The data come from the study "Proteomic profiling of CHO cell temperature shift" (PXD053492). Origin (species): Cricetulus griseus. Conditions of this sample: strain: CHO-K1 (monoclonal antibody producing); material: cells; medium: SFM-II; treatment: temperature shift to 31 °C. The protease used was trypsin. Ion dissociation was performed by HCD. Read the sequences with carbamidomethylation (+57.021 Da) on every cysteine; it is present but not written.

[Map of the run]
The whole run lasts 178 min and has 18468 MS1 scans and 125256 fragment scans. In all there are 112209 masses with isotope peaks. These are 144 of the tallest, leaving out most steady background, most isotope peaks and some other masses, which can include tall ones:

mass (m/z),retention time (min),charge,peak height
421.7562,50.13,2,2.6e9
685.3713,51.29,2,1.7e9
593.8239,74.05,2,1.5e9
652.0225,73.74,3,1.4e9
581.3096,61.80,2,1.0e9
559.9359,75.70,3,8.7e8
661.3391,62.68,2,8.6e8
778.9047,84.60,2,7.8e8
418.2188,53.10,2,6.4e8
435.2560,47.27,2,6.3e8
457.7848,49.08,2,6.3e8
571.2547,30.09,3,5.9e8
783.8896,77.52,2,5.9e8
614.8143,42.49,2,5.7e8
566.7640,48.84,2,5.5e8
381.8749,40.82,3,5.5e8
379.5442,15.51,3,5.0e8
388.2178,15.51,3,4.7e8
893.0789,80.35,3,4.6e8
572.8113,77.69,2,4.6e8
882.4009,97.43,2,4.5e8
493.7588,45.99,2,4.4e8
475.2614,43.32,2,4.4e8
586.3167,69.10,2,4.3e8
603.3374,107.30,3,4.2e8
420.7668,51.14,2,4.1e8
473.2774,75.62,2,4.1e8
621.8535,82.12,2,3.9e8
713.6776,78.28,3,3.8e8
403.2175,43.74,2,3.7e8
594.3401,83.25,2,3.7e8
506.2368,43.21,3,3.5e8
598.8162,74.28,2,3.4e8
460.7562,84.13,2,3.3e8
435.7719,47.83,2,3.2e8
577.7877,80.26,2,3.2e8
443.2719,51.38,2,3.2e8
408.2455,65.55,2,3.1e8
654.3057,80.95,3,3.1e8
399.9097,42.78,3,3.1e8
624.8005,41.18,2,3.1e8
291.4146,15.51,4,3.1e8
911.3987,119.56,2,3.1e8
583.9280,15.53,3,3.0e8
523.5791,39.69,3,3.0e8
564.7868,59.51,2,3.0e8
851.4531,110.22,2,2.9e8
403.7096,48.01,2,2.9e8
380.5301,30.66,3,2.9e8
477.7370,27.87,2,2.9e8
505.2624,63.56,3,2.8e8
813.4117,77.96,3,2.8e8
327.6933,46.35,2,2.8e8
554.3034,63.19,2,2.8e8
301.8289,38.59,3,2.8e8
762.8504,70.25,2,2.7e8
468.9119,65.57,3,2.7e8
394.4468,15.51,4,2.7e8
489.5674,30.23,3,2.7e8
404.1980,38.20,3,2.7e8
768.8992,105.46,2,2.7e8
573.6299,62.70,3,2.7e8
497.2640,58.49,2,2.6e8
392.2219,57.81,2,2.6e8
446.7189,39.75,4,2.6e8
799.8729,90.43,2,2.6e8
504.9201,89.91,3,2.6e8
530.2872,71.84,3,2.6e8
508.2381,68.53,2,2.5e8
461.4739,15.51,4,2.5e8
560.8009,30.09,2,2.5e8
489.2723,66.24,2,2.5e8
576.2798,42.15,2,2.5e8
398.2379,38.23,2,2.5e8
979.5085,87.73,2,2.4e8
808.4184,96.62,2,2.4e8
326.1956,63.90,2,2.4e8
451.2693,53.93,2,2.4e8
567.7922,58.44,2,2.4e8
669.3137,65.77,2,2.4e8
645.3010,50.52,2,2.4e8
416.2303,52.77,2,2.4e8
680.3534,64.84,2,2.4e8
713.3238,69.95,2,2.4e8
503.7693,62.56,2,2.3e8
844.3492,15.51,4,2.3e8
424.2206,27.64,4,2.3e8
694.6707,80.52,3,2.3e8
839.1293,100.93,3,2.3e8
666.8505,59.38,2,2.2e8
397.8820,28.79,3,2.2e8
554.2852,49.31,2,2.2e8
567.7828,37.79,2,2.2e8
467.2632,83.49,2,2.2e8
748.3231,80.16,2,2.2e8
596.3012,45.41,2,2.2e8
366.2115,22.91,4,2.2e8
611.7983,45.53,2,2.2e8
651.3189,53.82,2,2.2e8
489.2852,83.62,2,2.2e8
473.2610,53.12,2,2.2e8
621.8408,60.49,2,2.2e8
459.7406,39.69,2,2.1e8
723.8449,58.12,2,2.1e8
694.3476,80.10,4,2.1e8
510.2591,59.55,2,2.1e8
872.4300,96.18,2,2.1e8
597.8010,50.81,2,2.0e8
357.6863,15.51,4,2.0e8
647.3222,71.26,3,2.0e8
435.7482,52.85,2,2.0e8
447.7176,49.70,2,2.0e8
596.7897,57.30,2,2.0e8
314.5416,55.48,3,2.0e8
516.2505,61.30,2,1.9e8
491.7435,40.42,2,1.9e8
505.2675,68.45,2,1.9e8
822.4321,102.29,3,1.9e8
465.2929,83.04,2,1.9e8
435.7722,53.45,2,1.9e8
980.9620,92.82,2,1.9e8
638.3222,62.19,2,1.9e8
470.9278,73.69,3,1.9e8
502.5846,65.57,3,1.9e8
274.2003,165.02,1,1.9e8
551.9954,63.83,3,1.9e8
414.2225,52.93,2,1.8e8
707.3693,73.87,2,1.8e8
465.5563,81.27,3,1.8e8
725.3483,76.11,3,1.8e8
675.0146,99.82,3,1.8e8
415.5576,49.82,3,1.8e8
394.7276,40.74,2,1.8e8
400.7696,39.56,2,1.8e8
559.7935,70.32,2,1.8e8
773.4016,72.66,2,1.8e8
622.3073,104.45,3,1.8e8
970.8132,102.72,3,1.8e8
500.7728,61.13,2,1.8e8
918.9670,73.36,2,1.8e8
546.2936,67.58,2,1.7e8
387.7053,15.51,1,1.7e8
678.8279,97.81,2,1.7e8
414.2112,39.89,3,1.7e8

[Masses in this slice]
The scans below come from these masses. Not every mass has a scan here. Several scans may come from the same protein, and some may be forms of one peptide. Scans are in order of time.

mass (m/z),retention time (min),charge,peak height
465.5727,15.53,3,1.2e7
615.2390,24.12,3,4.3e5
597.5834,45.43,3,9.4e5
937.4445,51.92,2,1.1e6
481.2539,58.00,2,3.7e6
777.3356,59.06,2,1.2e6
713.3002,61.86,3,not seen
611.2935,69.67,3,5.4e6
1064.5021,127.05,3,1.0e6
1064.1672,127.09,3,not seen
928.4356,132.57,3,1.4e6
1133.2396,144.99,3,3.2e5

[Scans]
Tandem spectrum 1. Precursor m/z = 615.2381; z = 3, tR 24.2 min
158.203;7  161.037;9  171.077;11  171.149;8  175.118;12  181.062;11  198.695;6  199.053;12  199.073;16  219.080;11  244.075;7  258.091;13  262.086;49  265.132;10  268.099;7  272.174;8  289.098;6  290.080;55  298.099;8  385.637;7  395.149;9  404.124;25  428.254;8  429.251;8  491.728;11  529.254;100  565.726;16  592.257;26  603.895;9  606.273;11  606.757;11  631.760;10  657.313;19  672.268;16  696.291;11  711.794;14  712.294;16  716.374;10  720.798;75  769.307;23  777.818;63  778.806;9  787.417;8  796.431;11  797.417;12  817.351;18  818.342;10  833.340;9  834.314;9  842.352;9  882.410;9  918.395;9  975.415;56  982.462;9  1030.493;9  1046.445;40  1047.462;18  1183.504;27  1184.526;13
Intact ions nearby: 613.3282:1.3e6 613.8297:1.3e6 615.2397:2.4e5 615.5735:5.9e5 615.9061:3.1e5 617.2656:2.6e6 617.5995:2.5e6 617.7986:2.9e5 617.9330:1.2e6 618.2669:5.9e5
Peak identities: 175.12 (y1 +R); 272.17 (y2 +P); 529.25 (y4 +PC); 265.13 (y4++); 657.31 (y5 +Q); 817.35 (y6 +C); 918.40 (y7 +T); 975.42 (y8 +G); 1046.45 (y9 +A); 1183.50 (y10 +H); 592.26 (y10++); 672.27 (y11++ +C); 720.80 (y12++ +P); 777.82 (y13++ +N); 842.35 (y14++ +E); 290.08 (b2 +CE); 404.12 (b3 +N); 711.79 (y12-H2O++); 712.29 (y12-NH3++); 769.31 (y13-NH3++); 833.34 (y14-H2O++); 262.09 (a2); 258.09 (internal-PC); 289.10 (internal-CQ); 298.10 (internal-CH); 395.15 (internal-PCH)
Possible sequences:
  CENPCHAGTCQPCPR, 99%
From: NF-X1-type zinc finger protein NFXL1 (I79_024771, G3ILK3)

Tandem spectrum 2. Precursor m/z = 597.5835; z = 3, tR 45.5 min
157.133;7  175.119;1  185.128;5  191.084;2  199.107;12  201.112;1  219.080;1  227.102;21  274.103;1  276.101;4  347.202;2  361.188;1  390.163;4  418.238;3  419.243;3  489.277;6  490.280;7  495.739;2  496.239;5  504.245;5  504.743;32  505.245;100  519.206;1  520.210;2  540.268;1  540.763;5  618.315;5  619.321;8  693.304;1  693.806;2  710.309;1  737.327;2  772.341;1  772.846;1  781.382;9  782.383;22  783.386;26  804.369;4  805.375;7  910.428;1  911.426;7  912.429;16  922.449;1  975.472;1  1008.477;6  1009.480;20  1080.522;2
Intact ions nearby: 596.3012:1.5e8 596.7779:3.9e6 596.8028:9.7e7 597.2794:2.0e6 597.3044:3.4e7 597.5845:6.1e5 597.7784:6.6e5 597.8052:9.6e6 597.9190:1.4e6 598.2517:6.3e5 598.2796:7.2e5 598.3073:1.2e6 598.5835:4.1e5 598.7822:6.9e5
Peak identities: 693.30 (y11++); 772.34 (y13++ +AS); 693.81 (y11++ 13C); 772.85 (y13++ 13C)
Possible sequences:
  SCASPVWHCDQVCGK, 55%
From: NF-X1-type zinc finger protein NFXL1 (I79_024771, G3ILK3), if the peptide is right
Likely interfering peptide: LAPEYEAAATR (2+, m/z 596.30): 175.12 (y1); 185.13 (b2); 347.20 (y3); 418.24 (y4); 489.28 (y5); 781.38 (y7); 910.43 (y8)

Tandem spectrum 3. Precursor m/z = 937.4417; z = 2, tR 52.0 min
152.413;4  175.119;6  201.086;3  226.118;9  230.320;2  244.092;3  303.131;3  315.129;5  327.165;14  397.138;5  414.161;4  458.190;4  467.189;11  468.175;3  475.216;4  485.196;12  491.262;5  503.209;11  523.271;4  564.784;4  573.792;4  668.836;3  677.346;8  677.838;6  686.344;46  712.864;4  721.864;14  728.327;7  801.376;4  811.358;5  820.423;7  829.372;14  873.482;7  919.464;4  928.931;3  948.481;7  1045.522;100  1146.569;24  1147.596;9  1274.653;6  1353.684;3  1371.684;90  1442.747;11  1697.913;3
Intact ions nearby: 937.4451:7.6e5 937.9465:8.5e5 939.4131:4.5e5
Peak identities: 175.12 (y1 +R); 491.26 (y4 +TSQ); 820.42 (y7 +SEL); 948.48 (y9 +GA); 1045.52 (y10 +P); 523.27 (y10++); 1146.57 (y11 +T); 573.79 (y11++); 1274.65 (y12 +Q); 1371.68 (y13 +P); 686.34 (y13++); 1442.75 (y14 +A); 721.86 (y14++); 303.13 (b4); 503.21 (b6 +EA); 728.33 (b8 +PQ); 829.37 (b9 +T); 564.78 (y11-H2O++); 1353.68 (y13-H2O); 677.35 (y13-H2O++); 677.84 (y13-NH3++); 712.86 (y14-H2O++); 414.16 (b5-H2O); 485.20 (b6-H2O); 811.36 (b9-H2O); 475.22 (a6); 801.38 (a9); 928.93 (precursor-NH3++); 201.09 (internal-EA); 226.12 (internal-PQ); 244.09 (internal-GGE); 315.13 (internal-GGEA); 327.17 (internal-PQT)
Possible sequences:
  STGGEAPQTPGASELTSQR, 99%
From: NF-X1-type zinc finger protein NFXL1 (I79_024771, G3ILK3)

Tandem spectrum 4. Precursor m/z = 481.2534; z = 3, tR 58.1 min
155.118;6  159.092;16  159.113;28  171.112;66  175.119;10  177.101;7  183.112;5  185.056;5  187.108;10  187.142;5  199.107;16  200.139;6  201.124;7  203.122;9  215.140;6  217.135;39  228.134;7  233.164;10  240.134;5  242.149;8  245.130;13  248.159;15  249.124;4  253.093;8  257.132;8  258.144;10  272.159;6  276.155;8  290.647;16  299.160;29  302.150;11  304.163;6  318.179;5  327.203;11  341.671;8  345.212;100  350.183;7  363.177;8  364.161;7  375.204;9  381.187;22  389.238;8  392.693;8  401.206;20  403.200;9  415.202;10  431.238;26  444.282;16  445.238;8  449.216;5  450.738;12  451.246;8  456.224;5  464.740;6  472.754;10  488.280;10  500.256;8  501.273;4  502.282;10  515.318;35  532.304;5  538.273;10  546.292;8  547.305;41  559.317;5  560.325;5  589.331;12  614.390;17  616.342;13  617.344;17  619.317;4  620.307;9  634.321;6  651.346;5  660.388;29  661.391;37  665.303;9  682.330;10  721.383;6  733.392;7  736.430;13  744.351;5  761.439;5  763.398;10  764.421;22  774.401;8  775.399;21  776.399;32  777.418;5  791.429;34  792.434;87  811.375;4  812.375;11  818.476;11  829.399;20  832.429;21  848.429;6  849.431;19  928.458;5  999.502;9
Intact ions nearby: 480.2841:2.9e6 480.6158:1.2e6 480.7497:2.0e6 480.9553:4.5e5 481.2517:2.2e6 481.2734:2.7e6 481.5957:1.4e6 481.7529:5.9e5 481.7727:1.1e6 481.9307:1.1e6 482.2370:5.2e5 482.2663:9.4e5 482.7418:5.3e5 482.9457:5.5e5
Peak identities: nothing assigned
Possible sequences: no confident match

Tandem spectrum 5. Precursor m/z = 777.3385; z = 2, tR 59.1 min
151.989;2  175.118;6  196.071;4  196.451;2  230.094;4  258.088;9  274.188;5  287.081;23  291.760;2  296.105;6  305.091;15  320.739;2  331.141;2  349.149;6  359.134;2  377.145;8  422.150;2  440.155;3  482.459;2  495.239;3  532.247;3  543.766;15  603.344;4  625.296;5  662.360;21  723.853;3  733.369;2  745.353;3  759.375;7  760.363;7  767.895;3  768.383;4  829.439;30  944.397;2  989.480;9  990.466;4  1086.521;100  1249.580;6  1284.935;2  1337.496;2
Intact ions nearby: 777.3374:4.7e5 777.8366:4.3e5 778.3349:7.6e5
Peak identities: 175.12 (y1 +R); 274.19 (y2 +V); 603.34 (y5 +TVE); 829.44 (y7 +PE); 989.48 (y8 +C); 495.24 (y8++); 1086.52 (y9 +P); 543.77 (y9++); 1249.58 (y10 +Y); 625.30 (y10++); 305.09 (b3 +GSC); 287.08 (b3-H2O); 230.09 (internal-PC-CO); 258.09 (internal-PC)
Possible sequences:
  GSCYPCPETVEVR, 99%
From: NF-X1-type zinc finger protein NFXL1 (I79_024771, G3ILK3)

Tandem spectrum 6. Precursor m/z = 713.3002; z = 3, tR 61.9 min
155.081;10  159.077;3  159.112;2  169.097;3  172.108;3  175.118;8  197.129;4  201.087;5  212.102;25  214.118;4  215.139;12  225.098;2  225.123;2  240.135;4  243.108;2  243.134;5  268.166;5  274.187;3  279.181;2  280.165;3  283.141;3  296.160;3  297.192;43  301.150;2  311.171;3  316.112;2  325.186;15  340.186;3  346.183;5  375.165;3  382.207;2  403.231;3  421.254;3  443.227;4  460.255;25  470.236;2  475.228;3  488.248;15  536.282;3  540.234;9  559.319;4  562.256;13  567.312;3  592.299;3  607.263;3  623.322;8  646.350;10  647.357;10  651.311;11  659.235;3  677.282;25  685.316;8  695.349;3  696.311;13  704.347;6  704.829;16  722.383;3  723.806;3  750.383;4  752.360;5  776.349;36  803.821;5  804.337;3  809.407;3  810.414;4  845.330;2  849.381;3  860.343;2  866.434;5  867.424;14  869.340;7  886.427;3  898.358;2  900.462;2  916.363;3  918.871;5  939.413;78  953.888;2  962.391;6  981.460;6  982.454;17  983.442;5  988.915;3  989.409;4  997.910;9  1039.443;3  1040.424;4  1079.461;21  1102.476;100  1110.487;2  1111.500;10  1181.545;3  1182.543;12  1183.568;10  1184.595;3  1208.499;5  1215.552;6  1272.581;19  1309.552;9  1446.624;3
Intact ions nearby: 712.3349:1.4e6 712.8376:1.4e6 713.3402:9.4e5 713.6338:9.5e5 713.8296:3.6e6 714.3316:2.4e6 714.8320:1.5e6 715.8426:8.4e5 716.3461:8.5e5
Peak identities: 175.12 (y1 +R); 274.19 (y2 +V); 421.25 (y3 +F); 536.28 (y4 +D); 651.31 (y5 +D); 752.36 (y6 +T); 1079.46 (y9 +PDD); 540.23 (y9++); 1208.50 (y10 +E); 1309.55 (y11 +T); 1446.62 (y12 +H); 723.81 (y12++); 803.82 (y13++ +C); 869.34 (y14++ +M); 918.87 (y15++ +V); 962.39 (y16++ +S); 997.91 (y17++ +A); 214.12 (b3 +AAA); 301.15 (b4 +S); 849.38 (y7-H2O); 860.34 (y14-H2O++); 953.89 (y16-NH3++); 988.92 (y17-H2O++); 989.41 (y17-NH3++); 283.14 (b4-H2O); 382.21 (b5-H2O); 1040.42 (b10-H2O)
Possible sequences:
  AAASVMCHTEPDDTDDFVR isolated at M+1, 99%
From: Testis-expressed protein 30 (Tex30, G3IDW2)

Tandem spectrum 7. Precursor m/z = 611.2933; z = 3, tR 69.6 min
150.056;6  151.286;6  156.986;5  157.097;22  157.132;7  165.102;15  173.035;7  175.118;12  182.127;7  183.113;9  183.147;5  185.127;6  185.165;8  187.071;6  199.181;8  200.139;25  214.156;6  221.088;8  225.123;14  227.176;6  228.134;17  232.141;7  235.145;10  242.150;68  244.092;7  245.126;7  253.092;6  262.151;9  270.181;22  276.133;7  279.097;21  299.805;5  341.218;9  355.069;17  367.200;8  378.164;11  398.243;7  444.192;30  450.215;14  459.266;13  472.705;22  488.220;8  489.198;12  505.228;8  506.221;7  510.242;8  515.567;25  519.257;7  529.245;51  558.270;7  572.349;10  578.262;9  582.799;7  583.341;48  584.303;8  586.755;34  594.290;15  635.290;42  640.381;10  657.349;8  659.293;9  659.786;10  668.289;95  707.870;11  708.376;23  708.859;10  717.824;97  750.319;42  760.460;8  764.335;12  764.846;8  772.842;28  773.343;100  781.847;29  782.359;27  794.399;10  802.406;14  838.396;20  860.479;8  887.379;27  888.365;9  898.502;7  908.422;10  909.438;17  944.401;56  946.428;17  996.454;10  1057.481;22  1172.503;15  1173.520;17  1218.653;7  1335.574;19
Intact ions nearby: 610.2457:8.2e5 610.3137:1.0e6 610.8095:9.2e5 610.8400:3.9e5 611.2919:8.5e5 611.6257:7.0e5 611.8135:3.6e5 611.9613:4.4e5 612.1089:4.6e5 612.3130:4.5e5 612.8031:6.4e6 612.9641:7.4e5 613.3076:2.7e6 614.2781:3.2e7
Peak identities: 175.12 (y1 +R); 262.15 (y2 +S); 450.22 (y4 +GM); 635.29 (y6 +GQ); 750.32 (y7 +D); 887.38 (y8 +H); 444.19 (y8++); 944.40 (y9 +G); 472.71 (y9++); 1057.48 (y10 +L); 529.25 (y10++); 1172.50 (y11 +D); 586.76 (y11++); 1335.57 (y12 +Y); 668.29 (y12++); 717.82 (y13++ +V); 781.85 (y14++ +Q); 838.40 (y15++ +I); 157.10 (b2 +GV); 270.18 (b3 +I); 398.24 (b4 +Q); 245.13 (y2-NH3); 659.29 (y12-H2O++); 659.79 (y12-NH3++); 772.84 (y14-H2O++); 773.34 (y14-NH3++); 200.14 (internal-QV-CO); 214.16 (internal-IQ-CO); 228.13 (internal-QV); 242.15 (internal-IQ); 253.09 (internal-HD); 279.10 (internal-YD); 341.22 (internal-VIQ); 378.16 (internal-VYD); 506.22 (internal-QVYD)
Possible sequences:
  GVIQVYDLGHDGQGMSR, 99%
From: Nuclear pore complex protein Nup155 (Nup155, A0A8C2N6I4)

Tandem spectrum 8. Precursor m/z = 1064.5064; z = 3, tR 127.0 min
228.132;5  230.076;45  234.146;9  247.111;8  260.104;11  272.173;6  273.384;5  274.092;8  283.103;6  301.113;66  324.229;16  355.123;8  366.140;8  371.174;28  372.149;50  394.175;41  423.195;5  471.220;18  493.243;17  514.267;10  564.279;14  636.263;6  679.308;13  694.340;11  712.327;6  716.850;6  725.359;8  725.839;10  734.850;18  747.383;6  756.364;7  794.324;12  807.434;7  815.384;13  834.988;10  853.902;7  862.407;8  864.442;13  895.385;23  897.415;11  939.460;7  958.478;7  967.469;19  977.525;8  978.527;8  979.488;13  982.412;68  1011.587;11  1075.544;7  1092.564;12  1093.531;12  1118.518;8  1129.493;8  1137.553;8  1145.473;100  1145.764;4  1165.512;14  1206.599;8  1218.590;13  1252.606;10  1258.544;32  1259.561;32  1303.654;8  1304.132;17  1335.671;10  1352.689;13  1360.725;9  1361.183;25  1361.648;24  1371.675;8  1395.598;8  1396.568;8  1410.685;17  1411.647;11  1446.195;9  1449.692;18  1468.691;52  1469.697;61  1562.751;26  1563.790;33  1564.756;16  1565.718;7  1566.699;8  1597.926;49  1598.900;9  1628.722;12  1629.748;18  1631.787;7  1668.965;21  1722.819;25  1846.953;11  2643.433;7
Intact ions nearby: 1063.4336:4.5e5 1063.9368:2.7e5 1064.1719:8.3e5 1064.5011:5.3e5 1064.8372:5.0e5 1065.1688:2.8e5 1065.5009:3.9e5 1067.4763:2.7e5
Peak identities: 234.15 (y2 +SK); 394.18 (y3 +C); 493.24 (y4 +V); 564.28 (y5 +A); 679.31 (y6 +D); 794.32 (y7 +D); 895.39 (y8 +T); 982.41 (y9 +S); 1145.47 (y10 +Y); 1258.54 (y11 +L); 1468.69 (y13 +PL); 734.85 (y13++); 1628.72 (y14 +C); 1118.52 (y19++); 1218.59 (y21++ +SL); 1410.69 (y25++); 1446.20 (y26++ +A); 230.08 (b2 +DN); 301.11 (b3 +A); 372.15 (b4 +A); 471.22 (b5 +V); 756.36 (b8 +DGI); 1093.53 (b11 +SLH); 1206.60 (b12 +L); 1335.67 (b13 +Q[Deamidated]); 725.84 (b14++ +D); 1563.79 (b15 +I); 862.41 (b16++ +C); 967.47 (b18++ +PL); 283.10 (b3-H2O); 355.12 (b4-NH3); 939.46 (b10-NH3); 716.85 (b14-H2O++); 853.90 (b16-NH3++); 958.48 (b18-H2O++); 260.10 (internal-VC); 324.23 (internal-PLL); 371.17 (internal-ICP); 1469.70 (y13 13C)
Possible sequences:
  DNAAVDGISLHLQ[Deamidated]DICPLLYSTDDAVCSK, 70%
  DNAAVDGISLHLQDICPLLYSTDDAVCSK isolated at M+1, 5%
From: Nuclear pore complex protein Nup155 (Nup155, A0A8C2N6I4), if the peptide is right

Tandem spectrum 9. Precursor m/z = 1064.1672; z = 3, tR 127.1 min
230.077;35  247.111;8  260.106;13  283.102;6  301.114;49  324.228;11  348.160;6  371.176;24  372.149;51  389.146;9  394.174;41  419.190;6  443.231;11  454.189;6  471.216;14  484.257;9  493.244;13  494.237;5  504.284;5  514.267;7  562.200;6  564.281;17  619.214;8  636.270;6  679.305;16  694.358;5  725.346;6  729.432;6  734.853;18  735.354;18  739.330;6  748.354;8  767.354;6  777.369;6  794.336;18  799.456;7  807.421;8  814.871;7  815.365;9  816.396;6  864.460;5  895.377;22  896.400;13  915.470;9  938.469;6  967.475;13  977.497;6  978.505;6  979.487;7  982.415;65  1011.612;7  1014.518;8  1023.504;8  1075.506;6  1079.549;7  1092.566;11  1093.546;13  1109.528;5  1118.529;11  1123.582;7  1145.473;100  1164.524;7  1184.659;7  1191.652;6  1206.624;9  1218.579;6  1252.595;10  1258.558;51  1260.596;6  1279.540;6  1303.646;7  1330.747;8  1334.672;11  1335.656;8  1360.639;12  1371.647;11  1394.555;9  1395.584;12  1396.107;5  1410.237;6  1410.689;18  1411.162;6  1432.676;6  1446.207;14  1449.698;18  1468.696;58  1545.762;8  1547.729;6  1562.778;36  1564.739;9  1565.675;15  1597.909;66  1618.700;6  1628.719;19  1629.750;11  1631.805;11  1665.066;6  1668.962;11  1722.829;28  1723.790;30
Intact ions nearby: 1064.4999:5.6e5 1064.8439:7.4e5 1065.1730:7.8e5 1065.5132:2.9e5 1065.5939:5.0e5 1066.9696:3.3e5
Peak identities: 394.17 (y3 +CSK); 493.24 (y4 +V); 564.28 (y5 +A); 679.31 (y6 +D); 794.34 (y7 +D); 895.38 (y8 +T); 982.42 (y9 +S); 1145.47 (y10 +Y); 1258.56 (y11 +L); 1371.65 (y12 +L); 1468.70 (y13 +P); 734.85 (y13++); 1628.72 (y14 +C); 814.87 (y14++); 1360.64 (y24++); 230.08 (b2 +DN); 301.11 (b3 +A); 372.15 (b4 +A); 471.22 (b5 +V); 1206.62 (b12); 1334.67 (b13 +Q); 1449.70 (b14 +D); 725.35 (b14++); 1562.78 (b15 +I); 1722.83 (b16 +C); 1023.50 (b19++ +PLL); 1723.79 (y15-H2O); 1109.53 (y19-NH3++); 283.10 (b3-H2O); 454.19 (b5-NH3); 739.33 (b8-NH3); 938.47 (b10-H2O); 1075.51 (b11-H2O); 1432.68 (b14-NH3); 1545.76 (b15-NH3); 1014.52 (b19-H2O++); 260.11 (internal-VC); 324.23 (internal-PLL); 371.18 (internal-ICP); 389.15 (internal-DIC); 484.26 (internal-ICPL); 494.24 (internal-HLQD); 735.35 (y13++ 13C); 815.37 (y14++ 13C)
Possible sequences:
  DNAAVDGISLHLQDICPLLYSTDDAVCSK, 99%
From: Nuclear pore complex protein Nup155 (Nup155, A0A8C2N6I4)
Likely interfering peptide: VM[Oxidation]TIAPGLFATPLLTTLPEK (2+, m/z 1065.09): 247.11 (b2); 348.16 (b3); 1011.61 (y9); 1597.91 (y15); 1668.96 (y16)

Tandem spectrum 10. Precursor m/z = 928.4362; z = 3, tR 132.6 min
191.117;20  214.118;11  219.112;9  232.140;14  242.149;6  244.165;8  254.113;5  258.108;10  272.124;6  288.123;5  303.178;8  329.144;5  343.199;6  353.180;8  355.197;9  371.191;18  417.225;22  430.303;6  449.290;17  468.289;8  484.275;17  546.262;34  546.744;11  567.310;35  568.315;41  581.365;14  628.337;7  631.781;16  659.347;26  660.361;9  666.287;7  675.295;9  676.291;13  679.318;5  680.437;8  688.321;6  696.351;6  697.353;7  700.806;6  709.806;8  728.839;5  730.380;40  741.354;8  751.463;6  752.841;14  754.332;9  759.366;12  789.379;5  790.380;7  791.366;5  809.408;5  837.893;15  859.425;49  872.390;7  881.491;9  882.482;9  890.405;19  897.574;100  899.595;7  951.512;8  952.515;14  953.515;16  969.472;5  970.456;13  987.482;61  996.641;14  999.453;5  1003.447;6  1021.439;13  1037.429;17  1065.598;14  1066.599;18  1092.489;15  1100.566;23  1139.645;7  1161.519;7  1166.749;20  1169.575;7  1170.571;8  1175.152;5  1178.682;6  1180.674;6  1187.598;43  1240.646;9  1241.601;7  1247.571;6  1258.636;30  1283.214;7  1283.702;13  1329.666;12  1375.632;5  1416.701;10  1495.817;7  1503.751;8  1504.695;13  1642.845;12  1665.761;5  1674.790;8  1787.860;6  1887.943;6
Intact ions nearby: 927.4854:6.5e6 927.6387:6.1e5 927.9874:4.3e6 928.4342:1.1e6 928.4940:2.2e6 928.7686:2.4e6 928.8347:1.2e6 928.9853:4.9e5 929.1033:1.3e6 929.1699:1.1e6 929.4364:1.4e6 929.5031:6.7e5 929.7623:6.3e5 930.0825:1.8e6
Peak identities: 232.14 (y2 +GR); 303.18 (y3 +A); 417.23 (y4 +N); 546.26 (y5 +E); 659.35 (y6 +L); 730.38 (y7 +A); 859.43 (y8 +E); 987.48 (y9 +Q); 1100.57 (y10 +L); 1187.60 (y11 +S); 1258.64 (y12 +A); 1329.67 (y13 +A); 1416.70 (y14 +S); 1503.75 (y15 +S); 272.12 (b3 +PSS); 371.19 (b4 +V); 484.28 (b5 +L); 628.34 (b7 +GS); 759.37 (b8 +M); 890.41 (b9 +M); 1021.44 (b10 +M); 1092.49 (b11 +A); 969.47 (y9-H2O); 970.46 (y9-NH3); 1169.58 (y11-H2O); 1170.57 (y11-NH3); 1241.60 (y12-NH3); 1674.79 (y17-NH3); 837.89 (y17-NH3++); 1247.57 (y25-H2O++); 254.11 (b3-H2O); 353.18 (b4-H2O); 741.35 (b8-H2O); 872.39 (b9-H2O); 1003.45 (b10-H2O); 1161.52 (b12-H2O); 343.20 (a4); 242.15 (internal-LQ); 258.11 (internal-QE); 329.14 (internal-QEA)
Possible sequences:
  PSSVLGSMMMASTSSAASLQEALENAGR, 99%
From: Nuclear pore complex protein Nup155 (Nup155, A0A8C2N6I4)
Likely interfering peptide: AFSEADMERPLQELGLVPSAVLIVAK (3+, m/z 928.49): 219.11 (b2); 430.30 (y4); 897.57 (y9); 996.64 (y10); 1037.43 (b9); 1166.75 (y12); 1375.63 (b12); 1787.86 (b16)

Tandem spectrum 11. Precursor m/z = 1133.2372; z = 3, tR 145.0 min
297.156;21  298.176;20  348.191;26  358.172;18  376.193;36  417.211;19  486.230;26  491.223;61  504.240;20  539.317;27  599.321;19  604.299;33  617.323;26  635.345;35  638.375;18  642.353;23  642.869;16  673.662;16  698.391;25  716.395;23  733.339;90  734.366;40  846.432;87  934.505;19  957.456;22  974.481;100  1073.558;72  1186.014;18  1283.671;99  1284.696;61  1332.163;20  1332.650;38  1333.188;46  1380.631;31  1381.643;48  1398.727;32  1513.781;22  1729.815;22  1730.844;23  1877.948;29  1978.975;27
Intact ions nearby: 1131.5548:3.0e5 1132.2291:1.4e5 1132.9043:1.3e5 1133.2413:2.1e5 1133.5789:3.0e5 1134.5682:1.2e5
Peak identities: 376.19 (y3 +NSR); 491.22 (y4 +D); 604.30 (y5 +I); 733.34 (y6 +E); 846.43 (y7 +I); 974.48 (y8 +Q); 1073.56 (y9 +V); 1283.67 (y11 +PI); 642.35 (y11++); 1398.73 (y12 +D); 1729.82 (y15 +SED); 1332.16 (y23++); 635.35 (b6); 358.17 (y6-H2O++); 957.46 (y8-NH3); 504.24 (b5-H2O); 617.32 (b6-H2O); 716.40 (b7-H2O); 298.18 (internal-PSL); 348.19 (internal-LSF); 539.32 (internal-PSLLQ)
Possible sequences:
  SSLSFLVPSLLQFTFSEDDPIVQIEIDNSR isolated at M+1, 45%
  SSLSFLVPSLLQ[Deamidated]FTFSEDDPIVQIEIDNSR, 40%
From: Nuclear pore complex protein Nup155 (Nup155, A0A8C2N6I4)

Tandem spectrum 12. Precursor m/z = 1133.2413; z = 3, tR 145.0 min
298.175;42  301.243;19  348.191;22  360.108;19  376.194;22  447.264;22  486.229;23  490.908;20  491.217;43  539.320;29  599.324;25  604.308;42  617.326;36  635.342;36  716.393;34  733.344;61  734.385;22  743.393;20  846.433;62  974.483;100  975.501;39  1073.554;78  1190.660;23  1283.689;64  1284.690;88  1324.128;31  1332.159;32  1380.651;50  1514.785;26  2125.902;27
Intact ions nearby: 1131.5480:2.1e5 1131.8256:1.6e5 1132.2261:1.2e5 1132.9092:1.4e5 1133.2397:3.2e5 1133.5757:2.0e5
Peak identities: 376.19 (y3 +NSR); 491.22 (y4 +D); 604.31 (y5 +I); 733.34 (y6 +E); 846.43 (y7 +I); 974.48 (y8 +Q); 1073.55 (y9 +V); 1283.69 (y11 +PI); 1332.16 (y23++); 635.34 (b6); 617.33 (b6-H2O); 716.39 (b7-H2O); 298.18 (internal-PSL); 348.19 (internal-LSF); 539.32 (internal-PSLLQ); 1284.69 (y11 13C)
Possible sequences:
  SSLSFLVPSLLQFTFSEDDPIVQIEIDNSR isolated at M+1, 90%
From: Nuclear pore complex protein Nup155 (Nup155, A0A8C2N6I4)

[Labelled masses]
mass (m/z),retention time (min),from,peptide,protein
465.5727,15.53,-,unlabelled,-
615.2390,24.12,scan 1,CENPCHAGTCQPCPR,NF-X1-type zinc finger protein NFXL1 (G3ILK3)
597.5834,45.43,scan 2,SCASPVWHCDQVCGK (uncertain),"NF-X1-type zinc finger protein NFXL1 (G3ILK3), if the peptide is right"
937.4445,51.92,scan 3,STGGEAPQTPGASELTSQR,NF-X1-type zinc finger protein NFXL1 (G3ILK3)
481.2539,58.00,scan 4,unlabelled,-
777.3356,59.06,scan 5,GSCYPCPETVEVR,NF-X1-type zinc finger protein NFXL1 (G3ILK3)
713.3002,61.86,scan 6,AAASVMCHTEPDDTDDFVR isolated at M+1,Tex30
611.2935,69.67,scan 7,GVIQVYDLGHDGQGMSR,Nup155
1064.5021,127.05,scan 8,DNAAVDGISLHLQ[Deamidated]DICPLLYSTDDAVCSK (uncertain),"Nup155, if the peptide is right"
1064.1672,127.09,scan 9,DNAAVDGISLHLQDICPLLYSTDDAVCSK,Nup155
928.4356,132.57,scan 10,PSSVLGSMMMASTSSAASLQEALENAGR,Nup155
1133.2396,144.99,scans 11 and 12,SSLSFLVPSLLQFTFSEDDPIVQIEIDNSR isolated at M+1,Nup155

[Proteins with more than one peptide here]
- Scans 1, 3 and 5: 3 peptides of NF-X1-type zinc finger protein NFXL1 (I79_024771, G3ILK3). These scans cover residues 66-84, 324-338 and 516-528 of its 912 residues. Scan 2 may belong here too.
- Scans 7, 9, 10, 11 and 12: 4 peptides of Nuclear pore complex protein Nup155 (Nup155, A0A8C2N6I4). These scans cover residues 2-29, 260-289, 299-315 and 849-877 of its 1392 residues. Scan 8 may belong here too.